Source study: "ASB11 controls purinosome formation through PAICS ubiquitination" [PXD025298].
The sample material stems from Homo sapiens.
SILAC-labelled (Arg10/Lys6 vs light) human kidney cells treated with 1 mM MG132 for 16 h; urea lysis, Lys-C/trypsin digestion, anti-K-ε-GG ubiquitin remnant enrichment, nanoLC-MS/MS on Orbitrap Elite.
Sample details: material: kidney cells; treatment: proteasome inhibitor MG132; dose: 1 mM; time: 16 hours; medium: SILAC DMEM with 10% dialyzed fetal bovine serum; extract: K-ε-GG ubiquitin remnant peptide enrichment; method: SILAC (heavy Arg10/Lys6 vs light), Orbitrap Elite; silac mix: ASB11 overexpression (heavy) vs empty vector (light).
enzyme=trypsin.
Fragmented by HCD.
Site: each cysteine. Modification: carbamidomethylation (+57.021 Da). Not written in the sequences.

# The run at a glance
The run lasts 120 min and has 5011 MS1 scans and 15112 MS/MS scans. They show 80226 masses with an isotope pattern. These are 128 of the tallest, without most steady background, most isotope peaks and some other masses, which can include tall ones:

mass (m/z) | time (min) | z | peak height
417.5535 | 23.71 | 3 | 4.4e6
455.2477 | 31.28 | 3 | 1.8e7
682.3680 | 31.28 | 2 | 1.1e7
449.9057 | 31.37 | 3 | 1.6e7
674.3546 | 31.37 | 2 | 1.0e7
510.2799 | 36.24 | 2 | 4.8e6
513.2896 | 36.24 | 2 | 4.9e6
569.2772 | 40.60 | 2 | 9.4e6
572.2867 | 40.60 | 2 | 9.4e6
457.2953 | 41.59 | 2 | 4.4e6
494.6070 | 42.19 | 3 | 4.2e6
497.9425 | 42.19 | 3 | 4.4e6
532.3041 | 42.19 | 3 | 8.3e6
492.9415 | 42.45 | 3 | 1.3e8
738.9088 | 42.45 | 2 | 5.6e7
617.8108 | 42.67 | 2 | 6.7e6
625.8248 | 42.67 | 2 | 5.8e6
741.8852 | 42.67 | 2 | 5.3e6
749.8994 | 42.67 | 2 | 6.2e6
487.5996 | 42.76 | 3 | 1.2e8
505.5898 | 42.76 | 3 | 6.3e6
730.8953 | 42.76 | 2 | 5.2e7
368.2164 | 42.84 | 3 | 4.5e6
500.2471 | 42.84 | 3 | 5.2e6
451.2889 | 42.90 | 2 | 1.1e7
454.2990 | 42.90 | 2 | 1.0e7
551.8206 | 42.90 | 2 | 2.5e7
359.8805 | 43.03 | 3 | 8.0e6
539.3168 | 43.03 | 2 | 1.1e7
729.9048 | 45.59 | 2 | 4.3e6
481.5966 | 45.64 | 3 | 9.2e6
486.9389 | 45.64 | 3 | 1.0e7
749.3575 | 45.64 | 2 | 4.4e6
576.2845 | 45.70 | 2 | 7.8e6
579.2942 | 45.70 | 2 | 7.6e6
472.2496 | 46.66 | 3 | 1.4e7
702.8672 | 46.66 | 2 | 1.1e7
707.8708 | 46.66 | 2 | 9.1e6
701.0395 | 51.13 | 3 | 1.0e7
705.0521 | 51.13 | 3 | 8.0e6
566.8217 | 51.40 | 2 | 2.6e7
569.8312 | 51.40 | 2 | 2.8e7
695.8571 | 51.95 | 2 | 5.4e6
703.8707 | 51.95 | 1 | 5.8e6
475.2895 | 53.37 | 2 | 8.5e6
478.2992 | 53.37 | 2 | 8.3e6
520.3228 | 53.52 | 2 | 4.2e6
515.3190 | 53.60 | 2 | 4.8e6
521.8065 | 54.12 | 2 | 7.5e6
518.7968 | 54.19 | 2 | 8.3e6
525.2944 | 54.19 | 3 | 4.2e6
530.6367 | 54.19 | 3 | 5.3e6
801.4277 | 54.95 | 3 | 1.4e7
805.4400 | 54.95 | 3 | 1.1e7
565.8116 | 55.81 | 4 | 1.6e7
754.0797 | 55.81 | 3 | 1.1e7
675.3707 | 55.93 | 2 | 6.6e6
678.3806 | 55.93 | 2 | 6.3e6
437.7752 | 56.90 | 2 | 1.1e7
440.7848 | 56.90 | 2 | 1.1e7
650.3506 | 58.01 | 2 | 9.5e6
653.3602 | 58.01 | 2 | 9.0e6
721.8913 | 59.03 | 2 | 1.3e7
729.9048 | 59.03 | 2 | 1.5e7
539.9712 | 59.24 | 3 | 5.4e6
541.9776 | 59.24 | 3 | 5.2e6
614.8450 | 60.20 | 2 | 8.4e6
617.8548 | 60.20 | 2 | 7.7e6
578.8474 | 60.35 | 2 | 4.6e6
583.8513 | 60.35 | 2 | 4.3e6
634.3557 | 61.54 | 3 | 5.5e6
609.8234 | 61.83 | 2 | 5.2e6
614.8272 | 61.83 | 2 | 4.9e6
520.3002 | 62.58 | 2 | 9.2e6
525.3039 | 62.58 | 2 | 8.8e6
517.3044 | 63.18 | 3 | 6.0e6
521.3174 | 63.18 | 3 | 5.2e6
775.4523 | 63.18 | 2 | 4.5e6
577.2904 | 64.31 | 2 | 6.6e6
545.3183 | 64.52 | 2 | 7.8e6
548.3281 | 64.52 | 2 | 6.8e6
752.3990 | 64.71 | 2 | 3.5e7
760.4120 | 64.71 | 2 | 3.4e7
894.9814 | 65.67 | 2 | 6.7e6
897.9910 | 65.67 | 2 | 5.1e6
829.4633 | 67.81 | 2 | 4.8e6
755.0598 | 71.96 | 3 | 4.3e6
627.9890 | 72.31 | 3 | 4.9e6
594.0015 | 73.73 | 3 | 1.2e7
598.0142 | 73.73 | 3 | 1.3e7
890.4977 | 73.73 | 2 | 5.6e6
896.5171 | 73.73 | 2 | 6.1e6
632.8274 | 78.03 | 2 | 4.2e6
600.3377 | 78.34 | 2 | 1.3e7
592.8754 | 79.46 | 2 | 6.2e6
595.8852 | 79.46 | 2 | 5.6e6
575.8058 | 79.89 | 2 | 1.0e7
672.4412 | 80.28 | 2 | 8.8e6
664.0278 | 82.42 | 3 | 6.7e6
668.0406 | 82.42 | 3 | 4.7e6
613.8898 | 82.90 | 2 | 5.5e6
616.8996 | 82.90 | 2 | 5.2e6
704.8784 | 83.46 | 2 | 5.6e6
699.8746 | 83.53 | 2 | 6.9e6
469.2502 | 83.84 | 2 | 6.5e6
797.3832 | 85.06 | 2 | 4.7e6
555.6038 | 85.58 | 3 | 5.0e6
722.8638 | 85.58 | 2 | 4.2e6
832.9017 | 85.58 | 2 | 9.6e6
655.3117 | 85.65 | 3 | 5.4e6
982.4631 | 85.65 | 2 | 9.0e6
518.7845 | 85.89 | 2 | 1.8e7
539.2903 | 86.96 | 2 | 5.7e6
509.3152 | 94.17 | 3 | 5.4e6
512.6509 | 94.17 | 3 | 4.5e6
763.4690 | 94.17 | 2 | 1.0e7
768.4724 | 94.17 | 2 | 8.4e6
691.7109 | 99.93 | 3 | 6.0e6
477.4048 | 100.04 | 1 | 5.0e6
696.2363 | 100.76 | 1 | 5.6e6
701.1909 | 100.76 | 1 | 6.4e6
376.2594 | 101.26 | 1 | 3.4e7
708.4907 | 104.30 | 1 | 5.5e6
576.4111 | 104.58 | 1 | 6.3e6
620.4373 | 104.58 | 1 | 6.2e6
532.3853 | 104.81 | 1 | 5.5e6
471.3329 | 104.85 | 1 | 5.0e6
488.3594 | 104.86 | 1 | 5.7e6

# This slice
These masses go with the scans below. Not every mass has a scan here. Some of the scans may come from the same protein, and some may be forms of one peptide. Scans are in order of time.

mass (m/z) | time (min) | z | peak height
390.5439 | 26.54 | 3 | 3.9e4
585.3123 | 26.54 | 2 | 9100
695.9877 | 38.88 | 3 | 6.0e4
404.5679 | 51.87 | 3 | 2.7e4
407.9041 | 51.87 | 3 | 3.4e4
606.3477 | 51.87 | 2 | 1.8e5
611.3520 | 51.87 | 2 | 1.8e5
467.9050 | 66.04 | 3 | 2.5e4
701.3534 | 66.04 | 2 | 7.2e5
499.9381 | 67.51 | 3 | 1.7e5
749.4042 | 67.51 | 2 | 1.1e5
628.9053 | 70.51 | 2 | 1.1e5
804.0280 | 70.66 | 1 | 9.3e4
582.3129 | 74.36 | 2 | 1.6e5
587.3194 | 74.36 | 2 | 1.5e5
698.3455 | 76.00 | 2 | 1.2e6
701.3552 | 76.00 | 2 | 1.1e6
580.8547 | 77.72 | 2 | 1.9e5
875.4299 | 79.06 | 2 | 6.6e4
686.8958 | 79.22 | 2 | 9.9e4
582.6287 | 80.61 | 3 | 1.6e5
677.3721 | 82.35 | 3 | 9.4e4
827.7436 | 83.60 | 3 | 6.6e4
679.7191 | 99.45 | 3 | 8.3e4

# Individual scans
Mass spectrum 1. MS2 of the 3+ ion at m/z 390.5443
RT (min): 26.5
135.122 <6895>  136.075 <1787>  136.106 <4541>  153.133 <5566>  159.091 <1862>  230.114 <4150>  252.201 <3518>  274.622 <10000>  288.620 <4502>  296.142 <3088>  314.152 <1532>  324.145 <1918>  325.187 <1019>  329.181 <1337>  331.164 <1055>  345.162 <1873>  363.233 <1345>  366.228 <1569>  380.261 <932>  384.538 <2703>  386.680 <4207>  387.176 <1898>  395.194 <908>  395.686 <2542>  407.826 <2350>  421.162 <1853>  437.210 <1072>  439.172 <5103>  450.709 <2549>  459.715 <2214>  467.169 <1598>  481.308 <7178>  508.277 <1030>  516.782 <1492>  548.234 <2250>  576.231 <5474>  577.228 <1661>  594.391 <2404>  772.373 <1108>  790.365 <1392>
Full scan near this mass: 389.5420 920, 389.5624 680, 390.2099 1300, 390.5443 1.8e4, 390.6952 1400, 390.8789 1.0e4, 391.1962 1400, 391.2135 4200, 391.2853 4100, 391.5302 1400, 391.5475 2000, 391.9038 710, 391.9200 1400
Rank 1: HWDHLTQVK(+6.02) (very strong, 99%)
Matched peaks: 135.122 y1-H2O, 136.106 y1-NH3, 153.133 y1, 159.091 immonium W, 230.114 int TQ, 252.201 y2, 288.620 b4^2, 324.145 b2, 329.181 int TQV, 345.162 b5^2, 363.233 y3-NH3, 366.228 y6^2, 380.261 y3, 384.538 prec-H2O^3, 386.680 b6-H2O^2, 387.176 b6-H2O^2 isotope, 395.686 b6^2, 421.162 b3-H2O, 439.172 b3, 450.709 b7-H2O^2, 459.715 b7^2, 481.308 y4, 516.782 y8^2, 548.234 a4, 576.231 b4, 577.228 b4 isotope, 594.391 y5, 790.365 b6

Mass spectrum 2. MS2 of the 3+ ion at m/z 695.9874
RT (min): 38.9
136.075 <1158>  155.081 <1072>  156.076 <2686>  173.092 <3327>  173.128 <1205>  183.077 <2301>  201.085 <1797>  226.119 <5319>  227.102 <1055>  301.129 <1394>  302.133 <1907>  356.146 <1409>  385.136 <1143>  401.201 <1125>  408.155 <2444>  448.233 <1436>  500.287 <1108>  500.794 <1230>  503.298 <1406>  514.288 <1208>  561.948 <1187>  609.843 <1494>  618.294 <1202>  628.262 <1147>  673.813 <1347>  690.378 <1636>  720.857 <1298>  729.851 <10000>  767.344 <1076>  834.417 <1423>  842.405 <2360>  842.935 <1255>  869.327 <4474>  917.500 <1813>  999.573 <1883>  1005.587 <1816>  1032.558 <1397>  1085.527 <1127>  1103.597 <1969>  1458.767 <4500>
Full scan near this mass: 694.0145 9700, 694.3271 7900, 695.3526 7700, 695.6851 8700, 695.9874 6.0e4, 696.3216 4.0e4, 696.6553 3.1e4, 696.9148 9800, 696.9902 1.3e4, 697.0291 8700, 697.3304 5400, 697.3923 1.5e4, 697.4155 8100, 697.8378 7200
Rank 1: EASDPQPEEADGGLK(+114.04)SWR (strong, 90%)
Matched peaks: 173.092 a2, 183.077 b2-H2O, 201.085 b2, 226.119 int PQ, 227.102 int PE, 356.146 int PEE, 385.136 b4-H2O, 448.233 y3, 500.287 int GLK(+114.04)S, 628.262 b6, 690.378 y4, 720.857 y12-H2O^2, 729.851 y12^2, 842.405 y14^2, 917.500 y7, 1032.558 y8, 1085.527 y9-H2O, 1103.597 y9

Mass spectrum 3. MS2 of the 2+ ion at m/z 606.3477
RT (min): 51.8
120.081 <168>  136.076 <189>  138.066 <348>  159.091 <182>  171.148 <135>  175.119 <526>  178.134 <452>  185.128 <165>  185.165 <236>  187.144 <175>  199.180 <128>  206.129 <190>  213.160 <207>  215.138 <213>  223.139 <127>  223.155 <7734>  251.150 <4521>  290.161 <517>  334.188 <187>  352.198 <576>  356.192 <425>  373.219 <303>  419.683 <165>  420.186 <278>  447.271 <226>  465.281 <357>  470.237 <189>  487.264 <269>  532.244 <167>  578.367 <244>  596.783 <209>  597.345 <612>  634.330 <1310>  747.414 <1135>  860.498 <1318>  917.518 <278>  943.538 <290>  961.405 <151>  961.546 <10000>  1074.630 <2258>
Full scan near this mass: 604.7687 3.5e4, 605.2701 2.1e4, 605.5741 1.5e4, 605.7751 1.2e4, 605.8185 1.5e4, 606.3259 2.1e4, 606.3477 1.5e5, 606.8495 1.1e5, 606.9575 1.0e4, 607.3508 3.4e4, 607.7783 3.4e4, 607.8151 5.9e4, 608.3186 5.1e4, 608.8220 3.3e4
Rank 1: HITLIFNPTR (very strong, 99%)
Matched peaks: 120.081 immonium F, 175.119 y1, 187.144 int IT-CO, 215.138 int IT, 223.155 a2, 251.150 b2, 334.188 b3-H2O, 352.198 b3, 356.192 y3-NH3, 373.219 y3, 447.271 b4-H2O, 465.281 b4, 470.237 y4-NH3, 487.264 y4, 578.367 b5, 597.345 prec-H2O^2, 634.330 y5, 747.414 y6, 860.498 y7, 943.538 y8-H2O, 961.546 y8, 1074.630 y9

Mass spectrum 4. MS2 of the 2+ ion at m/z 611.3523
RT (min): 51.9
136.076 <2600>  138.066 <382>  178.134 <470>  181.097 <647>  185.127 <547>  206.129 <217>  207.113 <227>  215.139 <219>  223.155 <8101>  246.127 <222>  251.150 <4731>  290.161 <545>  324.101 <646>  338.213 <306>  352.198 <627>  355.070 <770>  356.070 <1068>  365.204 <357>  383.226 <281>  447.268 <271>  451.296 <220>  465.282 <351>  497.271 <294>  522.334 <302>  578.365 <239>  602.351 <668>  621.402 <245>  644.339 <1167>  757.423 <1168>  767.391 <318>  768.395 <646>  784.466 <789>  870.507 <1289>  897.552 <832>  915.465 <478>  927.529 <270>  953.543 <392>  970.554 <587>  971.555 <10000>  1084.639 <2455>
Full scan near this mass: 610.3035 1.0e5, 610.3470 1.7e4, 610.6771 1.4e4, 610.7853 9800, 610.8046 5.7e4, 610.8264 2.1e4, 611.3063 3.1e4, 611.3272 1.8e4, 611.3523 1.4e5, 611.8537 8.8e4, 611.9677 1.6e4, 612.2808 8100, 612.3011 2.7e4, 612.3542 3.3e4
Against scan 3, the neutral mass is about 10.01 Da heavier. Recurring here: scan 3's b2, b3, b4 and b5. Shifted by that mass: scan 3's y1 to 185.127, y3 to 383.226, y4 to 497.271, y5 to 644.339, y6 to 757.423.
Rank 1: HITLIFNPTR(+10.01) (very strong, 99%)
Matched peaks: 185.127 y1, 215.139 int IT, 223.155 a2, 251.150 b2, 352.198 b3, 383.226 y3, 447.268 b4-H2O, 465.282 b4, 497.271 y4, 578.365 b5, 602.351 prec-H2O^2, 644.339 y5, 757.423 y6, 870.507 y7, 953.543 y8-H2O, 971.555 y8, 1084.639 y9

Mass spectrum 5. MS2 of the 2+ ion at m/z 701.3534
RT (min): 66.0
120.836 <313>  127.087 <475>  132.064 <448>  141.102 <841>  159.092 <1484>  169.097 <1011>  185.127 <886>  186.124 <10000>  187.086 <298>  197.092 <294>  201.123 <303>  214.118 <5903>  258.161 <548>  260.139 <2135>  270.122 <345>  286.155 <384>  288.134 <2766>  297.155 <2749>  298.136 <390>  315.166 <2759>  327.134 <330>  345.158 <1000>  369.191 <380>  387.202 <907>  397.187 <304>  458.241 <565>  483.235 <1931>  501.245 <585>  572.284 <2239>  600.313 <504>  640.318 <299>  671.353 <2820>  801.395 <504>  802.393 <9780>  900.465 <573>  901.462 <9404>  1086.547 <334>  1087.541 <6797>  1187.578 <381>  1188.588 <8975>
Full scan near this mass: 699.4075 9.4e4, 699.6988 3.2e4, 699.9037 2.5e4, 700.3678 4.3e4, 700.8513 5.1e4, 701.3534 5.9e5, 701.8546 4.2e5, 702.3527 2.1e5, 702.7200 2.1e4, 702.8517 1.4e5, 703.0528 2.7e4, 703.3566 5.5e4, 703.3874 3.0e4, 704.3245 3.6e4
Rank 1: NVTWVMVNLCR(+10.01) (very strong, 99%)
Matched peaks: 159.092 immonium W, 185.127 y1, 186.124 a2, 197.092 b2-NH3, 201.123 int VT, 214.118 b2, 258.161 int WV-CO, 260.139 int TW-CO, 270.122 int TW-H2O, 286.155 int WV, 288.134 int TW, 297.155 b3-H2O, 298.136 b3-NH3, 315.166 b3, 345.158 y2, 369.191 int VTW-H2O, 387.202 int VTW, 458.241 y3, 483.235 b4-H2O, 501.245 b4, 572.284 y4, 600.313 b5, 671.353 y5, 802.393 y6, 901.462 y7, 1087.541 y8, 1188.588 y9

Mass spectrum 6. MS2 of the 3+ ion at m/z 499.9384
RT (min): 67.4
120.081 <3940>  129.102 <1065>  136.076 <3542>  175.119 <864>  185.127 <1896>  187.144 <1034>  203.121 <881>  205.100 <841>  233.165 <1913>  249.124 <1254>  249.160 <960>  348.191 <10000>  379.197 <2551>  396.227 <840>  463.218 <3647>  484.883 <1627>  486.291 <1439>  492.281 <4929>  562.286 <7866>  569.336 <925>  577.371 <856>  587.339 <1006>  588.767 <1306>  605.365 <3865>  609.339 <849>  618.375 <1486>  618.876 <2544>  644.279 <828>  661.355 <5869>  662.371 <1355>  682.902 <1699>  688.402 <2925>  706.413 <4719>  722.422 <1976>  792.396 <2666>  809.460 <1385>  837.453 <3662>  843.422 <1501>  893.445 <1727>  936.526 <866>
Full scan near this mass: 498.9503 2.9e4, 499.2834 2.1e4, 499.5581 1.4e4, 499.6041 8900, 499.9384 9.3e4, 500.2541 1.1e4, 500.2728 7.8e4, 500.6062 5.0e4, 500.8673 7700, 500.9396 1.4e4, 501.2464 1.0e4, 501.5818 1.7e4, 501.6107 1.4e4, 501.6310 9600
Rank 1: R(+10.01)PDLLTMVVDYR(+10.01) (very strong, 99%)
Matched peaks: 136.076 immonium Y, 185.127 y1, 348.191 y2, 379.197 b3, 463.218 y3, 492.281 b4, 562.286 y4, 577.371 a5, 605.365 b5, 661.355 y5, 688.402 b6-H2O, 706.413 b6, 792.396 y6, 809.460 a7, 837.453 b7, 893.445 y7, 936.526 b8

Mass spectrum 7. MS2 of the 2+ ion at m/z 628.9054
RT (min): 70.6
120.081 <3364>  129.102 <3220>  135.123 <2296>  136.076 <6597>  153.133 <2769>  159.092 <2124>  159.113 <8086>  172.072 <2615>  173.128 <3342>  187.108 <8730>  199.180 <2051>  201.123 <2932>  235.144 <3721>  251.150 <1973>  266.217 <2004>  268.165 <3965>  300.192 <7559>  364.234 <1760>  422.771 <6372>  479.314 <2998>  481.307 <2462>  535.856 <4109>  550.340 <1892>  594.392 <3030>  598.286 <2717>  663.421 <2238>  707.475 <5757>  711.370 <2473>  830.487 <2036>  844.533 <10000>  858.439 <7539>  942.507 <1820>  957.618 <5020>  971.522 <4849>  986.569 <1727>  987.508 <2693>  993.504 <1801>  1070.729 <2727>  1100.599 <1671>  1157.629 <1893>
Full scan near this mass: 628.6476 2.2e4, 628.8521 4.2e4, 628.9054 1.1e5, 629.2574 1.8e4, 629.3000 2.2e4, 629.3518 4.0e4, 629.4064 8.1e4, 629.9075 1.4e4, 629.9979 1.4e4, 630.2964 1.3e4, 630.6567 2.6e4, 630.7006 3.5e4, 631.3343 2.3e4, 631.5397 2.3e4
Rank 1: SVILHLLSQLK(+6.02) (very strong, 99%)
Matched peaks: 135.123 y1-H2O, 153.133 y1, 159.113 a2, 173.128 int LS-CO, 187.108 b2, 201.123 int LS, 251.150 int LH, 266.217 y2, 300.192 b3, 364.234 int ILH, 422.771 y7^2, 479.314 y8^2, 481.307 y4, 535.856 y9^2, 550.340 b5, 594.392 y5, 663.421 b6, 707.475 y6, 844.533 y7, 957.618 y8

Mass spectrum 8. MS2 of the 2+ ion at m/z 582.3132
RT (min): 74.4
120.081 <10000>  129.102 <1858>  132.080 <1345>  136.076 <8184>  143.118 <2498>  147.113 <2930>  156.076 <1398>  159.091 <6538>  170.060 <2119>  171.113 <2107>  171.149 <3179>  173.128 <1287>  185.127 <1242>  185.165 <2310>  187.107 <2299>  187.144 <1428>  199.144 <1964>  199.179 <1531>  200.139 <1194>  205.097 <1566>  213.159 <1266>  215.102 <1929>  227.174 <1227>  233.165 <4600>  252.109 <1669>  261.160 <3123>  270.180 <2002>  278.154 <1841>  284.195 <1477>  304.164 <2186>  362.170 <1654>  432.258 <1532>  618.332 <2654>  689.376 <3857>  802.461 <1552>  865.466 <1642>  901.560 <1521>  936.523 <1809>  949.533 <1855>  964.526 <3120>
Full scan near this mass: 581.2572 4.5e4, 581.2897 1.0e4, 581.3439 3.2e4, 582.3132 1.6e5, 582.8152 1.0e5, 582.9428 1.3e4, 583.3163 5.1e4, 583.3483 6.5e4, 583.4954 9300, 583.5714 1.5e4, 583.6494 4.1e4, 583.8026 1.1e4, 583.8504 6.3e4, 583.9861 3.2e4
Rank 1: DVFLAWVASR (very strong, 99%)
Matched peaks: 120.081 immonium F, 159.091 immonium W, 187.107 a2, 215.102 b2, 362.170 b3, 432.258 y4, 618.332 y5, 689.376 y6, 802.461 y7, 949.533 y8

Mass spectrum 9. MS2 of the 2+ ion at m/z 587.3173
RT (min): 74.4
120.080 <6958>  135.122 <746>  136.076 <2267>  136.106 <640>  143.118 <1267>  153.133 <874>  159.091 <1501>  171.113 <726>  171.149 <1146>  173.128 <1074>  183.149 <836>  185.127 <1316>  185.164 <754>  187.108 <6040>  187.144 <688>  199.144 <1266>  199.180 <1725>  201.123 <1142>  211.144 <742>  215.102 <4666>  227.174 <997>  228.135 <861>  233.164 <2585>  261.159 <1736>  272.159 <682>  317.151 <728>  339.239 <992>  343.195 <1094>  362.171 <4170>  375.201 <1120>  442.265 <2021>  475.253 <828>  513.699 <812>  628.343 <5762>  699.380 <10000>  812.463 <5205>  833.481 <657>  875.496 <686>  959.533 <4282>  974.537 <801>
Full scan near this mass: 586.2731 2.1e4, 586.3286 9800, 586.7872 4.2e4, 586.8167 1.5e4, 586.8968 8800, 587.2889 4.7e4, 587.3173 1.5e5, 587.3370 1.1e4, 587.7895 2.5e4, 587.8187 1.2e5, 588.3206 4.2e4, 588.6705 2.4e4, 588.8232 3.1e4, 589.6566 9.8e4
Against scan 8, the neutral mass is about 10.01 Da heavier. Shared peaks include that scan's b2 and b3. Moved by the same mass: that scan's y4 to 442.265, y5 to 628.343, y6 to 699.380, y7 to 812.463, y8 to 959.533.
Rank 1: DVFLAWVASR(+10.01) (very strong, 99%)
Matched peaks: 120.080 immonium F, 143.118 int VA-CO, 159.091 immonium W, 171.113 int VA, 185.127 y1, 187.108 a2, 215.102 b2, 233.164 int FL-CO, 261.159 int FL, 272.159 y2, 343.195 y3, 362.171 b3, 442.265 y4, 475.253 b4, 628.343 y5, 699.380 y6, 812.463 y7, 959.533 y8

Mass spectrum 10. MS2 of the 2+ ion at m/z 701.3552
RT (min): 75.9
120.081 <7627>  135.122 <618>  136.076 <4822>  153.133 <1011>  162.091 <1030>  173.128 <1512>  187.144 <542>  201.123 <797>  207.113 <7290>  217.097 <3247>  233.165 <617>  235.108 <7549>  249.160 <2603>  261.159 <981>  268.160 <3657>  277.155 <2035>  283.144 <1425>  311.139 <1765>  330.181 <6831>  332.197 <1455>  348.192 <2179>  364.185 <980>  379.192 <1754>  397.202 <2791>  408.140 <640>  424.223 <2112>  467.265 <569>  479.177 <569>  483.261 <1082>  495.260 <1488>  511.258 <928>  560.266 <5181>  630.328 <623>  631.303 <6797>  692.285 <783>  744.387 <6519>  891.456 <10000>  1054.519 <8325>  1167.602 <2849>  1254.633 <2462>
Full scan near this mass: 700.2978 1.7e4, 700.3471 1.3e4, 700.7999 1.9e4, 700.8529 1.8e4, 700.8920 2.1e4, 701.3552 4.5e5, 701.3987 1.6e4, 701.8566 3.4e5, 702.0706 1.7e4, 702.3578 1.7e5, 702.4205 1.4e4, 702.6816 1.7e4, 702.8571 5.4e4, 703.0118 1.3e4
Rank 1: FSLYFLAYEDK(+6.02) (very strong, 99%)
Matched peaks: 120.081 immonium F, 135.122 y1-H2O, 136.076 immonium Y, 153.133 y1, 173.128 int SL-CO, 201.123 int SL, 207.113 a2, 217.097 b2-H2O, 233.165 int FL-CO, 235.108 b2, 249.160 int LY-CO, 261.159 int FL, 268.160 y2, 277.155 int LY, 283.144 int YF-CO, 311.139 int YF, 330.181 b3-H2O, 332.197 int FLA, 348.192 b3, 364.185 y6-NH3^2, 379.192 y3-H2O, 397.202 y3, 408.140 int YED, 424.223 int LYF, 479.177 int AYED, 483.261 a4, 495.260 int YFLA, 511.258 b4, 560.266 y4, 631.303 y5, 744.387 y6, 891.456 y7, 1054.519 y8, 1167.602 y9, 1254.633 y10

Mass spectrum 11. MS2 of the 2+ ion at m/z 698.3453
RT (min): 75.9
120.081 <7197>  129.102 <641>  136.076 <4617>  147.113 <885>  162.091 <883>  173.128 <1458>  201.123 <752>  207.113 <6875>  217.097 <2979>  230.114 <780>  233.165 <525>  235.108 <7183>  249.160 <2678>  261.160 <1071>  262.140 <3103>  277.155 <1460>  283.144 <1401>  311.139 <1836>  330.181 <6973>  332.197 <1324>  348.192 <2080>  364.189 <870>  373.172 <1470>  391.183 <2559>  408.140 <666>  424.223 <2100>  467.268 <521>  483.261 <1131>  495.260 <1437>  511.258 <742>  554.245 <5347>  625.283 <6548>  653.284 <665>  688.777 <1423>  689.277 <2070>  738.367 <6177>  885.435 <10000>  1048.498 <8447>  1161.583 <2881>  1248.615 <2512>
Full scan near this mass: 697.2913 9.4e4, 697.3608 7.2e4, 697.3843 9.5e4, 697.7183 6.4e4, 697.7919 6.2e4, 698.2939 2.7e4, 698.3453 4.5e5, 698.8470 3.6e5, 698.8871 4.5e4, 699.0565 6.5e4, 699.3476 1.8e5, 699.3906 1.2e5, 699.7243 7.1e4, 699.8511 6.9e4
Relative to scan 10, this peptide measures about 6.02 Da lighter. Recurring here: that scan's b2, b3 and b4. Moved by the same mass: scan 10's y1 to 147.113, y2 to 262.140, y3 to 391.183, y4 to 554.245, y5 to 625.283.
Rank 1: FSLYFLAYEDK (very strong, 99%)
Matched peaks: 120.081 immonium F, 129.102 y1-H2O, 136.076 immonium Y, 147.113 y1, 173.128 int SL-CO, 201.123 int SL, 207.113 a2, 217.097 b2-H2O, 233.165 int FL-CO, 235.108 b2, 249.160 int LY-CO, 261.160 int FL, 262.140 y2, 277.155 int LY, 283.144 int YF-CO, 311.139 int YF, 330.181 b3-H2O, 332.197 int FLA, 348.192 b3, 364.189 int SLY, 373.172 y3-H2O, 391.183 y3, 408.140 int YED, 424.223 int LYF, 483.261 a4, 495.260 int YFLA, 511.258 b4, 554.245 y4, 625.283 y5, 738.367 y6, 885.435 y7, 1048.498 y8, 1161.583 y9, 1248.615 y10

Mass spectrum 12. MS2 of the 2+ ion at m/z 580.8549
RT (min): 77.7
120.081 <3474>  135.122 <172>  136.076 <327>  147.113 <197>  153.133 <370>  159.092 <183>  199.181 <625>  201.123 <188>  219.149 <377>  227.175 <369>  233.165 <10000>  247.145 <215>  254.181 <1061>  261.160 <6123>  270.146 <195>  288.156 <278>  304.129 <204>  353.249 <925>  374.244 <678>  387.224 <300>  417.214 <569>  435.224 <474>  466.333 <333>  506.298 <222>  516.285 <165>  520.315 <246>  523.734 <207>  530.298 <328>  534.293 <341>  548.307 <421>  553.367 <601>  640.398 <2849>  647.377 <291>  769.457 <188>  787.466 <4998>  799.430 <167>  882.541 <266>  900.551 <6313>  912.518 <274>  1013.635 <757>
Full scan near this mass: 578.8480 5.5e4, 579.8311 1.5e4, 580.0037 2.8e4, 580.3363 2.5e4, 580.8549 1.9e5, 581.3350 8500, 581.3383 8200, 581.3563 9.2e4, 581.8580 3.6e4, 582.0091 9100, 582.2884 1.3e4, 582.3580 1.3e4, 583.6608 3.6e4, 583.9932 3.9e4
Rank 1: FLLFSSLVTK(+6.02) (very strong, 99%)
Matched peaks: 120.081 immonium F, 135.122 y1-H2O, 153.133 y1, 199.181 int LL-CO, 201.123 int SL, 227.175 int LL, 233.165 a2, 254.181 y2, 261.160 b2, 270.146 int SSL-H2O, 288.156 int SSL, 353.249 y3, 374.244 b3, 387.224 int SSLV, 435.224 int LFSS, 466.333 y4, 553.367 y5, 640.398 y6, 769.457 y7-H2O, 787.466 y7, 882.541 y8-H2O, 900.551 y8, 1013.635 y9

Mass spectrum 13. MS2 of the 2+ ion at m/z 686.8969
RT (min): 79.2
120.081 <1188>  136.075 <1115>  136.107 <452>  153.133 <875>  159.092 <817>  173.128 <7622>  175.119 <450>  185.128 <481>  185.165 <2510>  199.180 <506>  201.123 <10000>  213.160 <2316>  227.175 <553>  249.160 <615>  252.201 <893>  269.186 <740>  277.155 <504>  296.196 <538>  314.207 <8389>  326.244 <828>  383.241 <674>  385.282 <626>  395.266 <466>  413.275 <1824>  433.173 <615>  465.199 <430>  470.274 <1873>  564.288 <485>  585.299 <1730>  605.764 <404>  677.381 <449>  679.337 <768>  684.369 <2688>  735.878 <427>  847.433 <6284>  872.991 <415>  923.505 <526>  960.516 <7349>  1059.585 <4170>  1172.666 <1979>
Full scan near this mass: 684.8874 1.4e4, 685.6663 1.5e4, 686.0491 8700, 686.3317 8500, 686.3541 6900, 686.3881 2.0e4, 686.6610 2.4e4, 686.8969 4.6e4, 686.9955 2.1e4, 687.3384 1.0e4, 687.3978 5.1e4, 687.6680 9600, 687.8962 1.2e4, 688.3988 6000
Rank 1: SLLVLYVDSMVK(+6.02) (very strong, 99%)
Matched peaks: 136.075 immonium Y, 136.107 y1-NH3, 153.133 y1, 173.128 a2, 185.165 int LV-CO, 199.180 int LL-CO, 201.123 b2, 213.160 int LV, 227.175 int LL, 249.160 int LY-CO, 252.201 y2, 277.155 int LY, 296.196 b3-H2O, 314.207 b3, 326.244 int LLV, 383.241 y3, 385.282 a4, 395.266 b4-H2O, 413.275 b4, 433.173 int VDSM, 465.199 int YVDS, 470.274 y4, 585.299 y5, 684.369 y6, 847.433 y7, 960.516 y8, 1059.585 y9, 1172.666 y10

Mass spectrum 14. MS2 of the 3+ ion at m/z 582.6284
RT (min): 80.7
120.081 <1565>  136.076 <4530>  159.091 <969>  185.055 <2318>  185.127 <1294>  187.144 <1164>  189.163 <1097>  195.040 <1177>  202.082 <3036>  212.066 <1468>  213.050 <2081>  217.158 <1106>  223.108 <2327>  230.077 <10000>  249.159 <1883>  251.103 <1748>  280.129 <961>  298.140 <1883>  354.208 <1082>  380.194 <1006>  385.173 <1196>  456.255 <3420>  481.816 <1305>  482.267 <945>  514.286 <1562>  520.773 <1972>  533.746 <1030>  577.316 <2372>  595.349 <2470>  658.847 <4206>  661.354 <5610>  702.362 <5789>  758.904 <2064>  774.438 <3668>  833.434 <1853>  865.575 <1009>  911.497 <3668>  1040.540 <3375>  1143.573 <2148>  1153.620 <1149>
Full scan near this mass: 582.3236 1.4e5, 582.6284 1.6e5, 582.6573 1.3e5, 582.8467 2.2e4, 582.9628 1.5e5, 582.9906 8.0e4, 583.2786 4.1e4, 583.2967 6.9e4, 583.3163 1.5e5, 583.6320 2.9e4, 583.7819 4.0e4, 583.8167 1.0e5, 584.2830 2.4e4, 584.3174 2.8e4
Rank 1: DNLSYIEHIFEISR(+10.01) (very strong, 99%)
Matched peaks: 120.081 immonium F, 136.076 immonium Y, 185.127 y1, 202.082 a2, 212.066 b2-H2O, 213.050 b2-NH3, 223.108 int SY-CO, 230.077 b2, 251.103 int SY, 380.194 int IEH, 456.255 y7^2, 514.286 y4, 520.773 y8^2, 577.316 y9^2, 658.847 y10^2, 661.354 y5, 702.362 y11^2, 758.904 y12^2, 774.438 y6, 911.497 y7, 1040.540 y8, 1153.620 y9

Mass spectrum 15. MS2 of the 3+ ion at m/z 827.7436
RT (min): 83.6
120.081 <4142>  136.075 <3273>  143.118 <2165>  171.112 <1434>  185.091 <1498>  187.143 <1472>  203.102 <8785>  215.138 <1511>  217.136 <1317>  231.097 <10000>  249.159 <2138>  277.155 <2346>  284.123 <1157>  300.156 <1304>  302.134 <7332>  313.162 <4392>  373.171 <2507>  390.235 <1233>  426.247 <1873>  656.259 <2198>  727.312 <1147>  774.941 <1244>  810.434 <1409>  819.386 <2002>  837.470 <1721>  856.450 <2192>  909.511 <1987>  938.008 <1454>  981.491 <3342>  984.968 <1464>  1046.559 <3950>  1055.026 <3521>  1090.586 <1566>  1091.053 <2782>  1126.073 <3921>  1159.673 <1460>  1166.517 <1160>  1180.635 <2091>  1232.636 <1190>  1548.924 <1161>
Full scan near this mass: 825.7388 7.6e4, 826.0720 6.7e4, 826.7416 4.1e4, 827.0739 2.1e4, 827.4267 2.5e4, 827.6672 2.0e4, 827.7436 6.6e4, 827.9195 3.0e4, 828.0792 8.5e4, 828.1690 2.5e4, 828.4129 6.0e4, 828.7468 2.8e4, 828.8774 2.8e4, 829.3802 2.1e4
Rank 1: TEAAFSYYEFLLHVQQQICK(+6.02) (very strong, 99%)
Matched peaks: 120.081 immonium F, 136.075 immonium Y, 203.102 a2, 231.097 b2, 284.123 b3-H2O, 302.134 b3, 313.162 y2, 373.171 b4, 426.247 y3, 774.941 y12^2, 810.434 y6, 856.450 y13^2, 909.511 y7, 938.008 y14^2, 981.491 y15^2, 1046.559 y8, 1055.026 y16^2, 1090.586 y17^2, 1126.073 y18^2, 1159.673 y9

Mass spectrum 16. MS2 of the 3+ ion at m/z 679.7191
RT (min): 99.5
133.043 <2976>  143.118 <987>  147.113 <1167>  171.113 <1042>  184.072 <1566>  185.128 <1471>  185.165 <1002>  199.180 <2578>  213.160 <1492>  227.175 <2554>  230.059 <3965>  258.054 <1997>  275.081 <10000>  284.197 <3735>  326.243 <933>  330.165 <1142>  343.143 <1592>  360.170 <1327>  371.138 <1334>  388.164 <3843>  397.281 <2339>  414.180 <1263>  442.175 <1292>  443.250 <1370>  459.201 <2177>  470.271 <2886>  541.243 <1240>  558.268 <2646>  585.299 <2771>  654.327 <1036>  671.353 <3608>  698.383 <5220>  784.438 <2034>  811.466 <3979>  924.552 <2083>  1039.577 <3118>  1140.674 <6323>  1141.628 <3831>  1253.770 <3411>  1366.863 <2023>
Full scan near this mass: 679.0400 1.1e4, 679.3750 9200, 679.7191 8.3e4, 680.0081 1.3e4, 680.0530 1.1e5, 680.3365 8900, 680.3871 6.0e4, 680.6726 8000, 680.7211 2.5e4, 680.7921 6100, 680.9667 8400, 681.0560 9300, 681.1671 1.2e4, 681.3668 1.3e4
Rank 1: CNIAVILLTDLIIDHSVK (very strong, 99%)
Matched peaks: 133.043 a1, 143.118 int AV-CO, 147.113 y1, 171.113 int AV, 185.128 int IA, 185.165 int VI-CO, 199.180 int IL-CO, 213.160 int VI, 227.175 int IL, 258.054 b2-NH3, 275.081 b2, 284.197 int IAV, 326.243 int VIL, 330.165 int LTD, 360.170 a3, 371.138 b3-NH3, 388.164 b3, 397.281 int IAVI, 442.175 b4-NH3, 443.250 int LLTD, 459.201 b4, 470.271 y4, 541.243 b5-NH3, 558.268 b5, 585.299 y5, 654.327 b6-NH3, 671.353 b6, 698.383 y6, 784.438 b7, 811.466 y7, 924.552 y8, 1039.577 y9

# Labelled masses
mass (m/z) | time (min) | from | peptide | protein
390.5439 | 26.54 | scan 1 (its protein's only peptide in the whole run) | HWDHLTQVK(+6.02) | ECHS1 (rests on one peptide)
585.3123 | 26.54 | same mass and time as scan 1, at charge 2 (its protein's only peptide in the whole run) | HWDHLTQVK(+6.02) | ECHS1 (rests on one peptide)
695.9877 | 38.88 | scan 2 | EASDPQPEEADGGLK(+114.04)SWR | CAPZA1
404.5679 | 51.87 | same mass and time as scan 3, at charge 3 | HITLIFNPTR | NOMO1 (or a close relative)
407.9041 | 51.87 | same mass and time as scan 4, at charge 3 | HITLIFNPTR(+10.01) | NOMO1 (or a close relative)
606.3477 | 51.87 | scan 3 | HITLIFNPTR | NOMO1 (or a close relative)
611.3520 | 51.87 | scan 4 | HITLIFNPTR(+10.01) | NOMO1 (or a close relative)
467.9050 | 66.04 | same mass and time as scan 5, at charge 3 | NVTWVMVNLCR(+10.01) | KPNA4
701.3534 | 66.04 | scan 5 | NVTWVMVNLCR(+10.01) | KPNA4
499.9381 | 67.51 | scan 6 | R(+10.01)PDLLTMVVDYR(+10.01) | PEA15
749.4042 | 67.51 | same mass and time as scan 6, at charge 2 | R(+10.01)PDLLTMVVDYR(+10.01) | PEA15
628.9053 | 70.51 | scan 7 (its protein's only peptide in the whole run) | SVILHLLSQLK(+6.02) | OSBPL11 (rests on one peptide)
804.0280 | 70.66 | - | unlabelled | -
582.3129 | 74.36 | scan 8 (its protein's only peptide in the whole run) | DVFLAWVASR | TOX4 (rests on one peptide)
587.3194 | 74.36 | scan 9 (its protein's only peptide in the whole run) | DVFLAWVASR(+10.01) | TOX4 (rests on one peptide)
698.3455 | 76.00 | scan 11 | FSLYFLAYEDK | GLO1
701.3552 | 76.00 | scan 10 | FSLYFLAYEDK(+6.02) | GLO1
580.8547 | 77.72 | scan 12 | FLLFSSLVTK(+6.02) | NOMO1 (or a close relative)
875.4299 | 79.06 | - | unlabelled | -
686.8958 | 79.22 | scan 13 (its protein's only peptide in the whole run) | SLLVLYVDSMVK(+6.02) | RANBP6 (rests on one peptide)
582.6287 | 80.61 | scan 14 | DNLSYIEHIFEISR(+10.01) | PEA15
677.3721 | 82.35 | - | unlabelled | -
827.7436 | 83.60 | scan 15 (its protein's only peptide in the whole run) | TEAAFSYYEFLLHVQQQICK(+6.02) | SEC24B (rests on one peptide)
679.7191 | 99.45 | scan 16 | CNIAVILLTDLIIDHSVK | FRYL

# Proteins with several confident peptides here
- Scans 3, 4 and 12: 2 peptides of BOS complex subunit NOMO1 (NOMO1, Q15155). These scans cover residues 235-244 and 1140-1149 of its 1222 residues. Each could also come from a close relative.
- Scans 6 and 14: 2 peptides of Astrocytic phosphoprotein PEA-15 (PEA15, Q15121). These scans cover residues 58-83 of its 130 residues.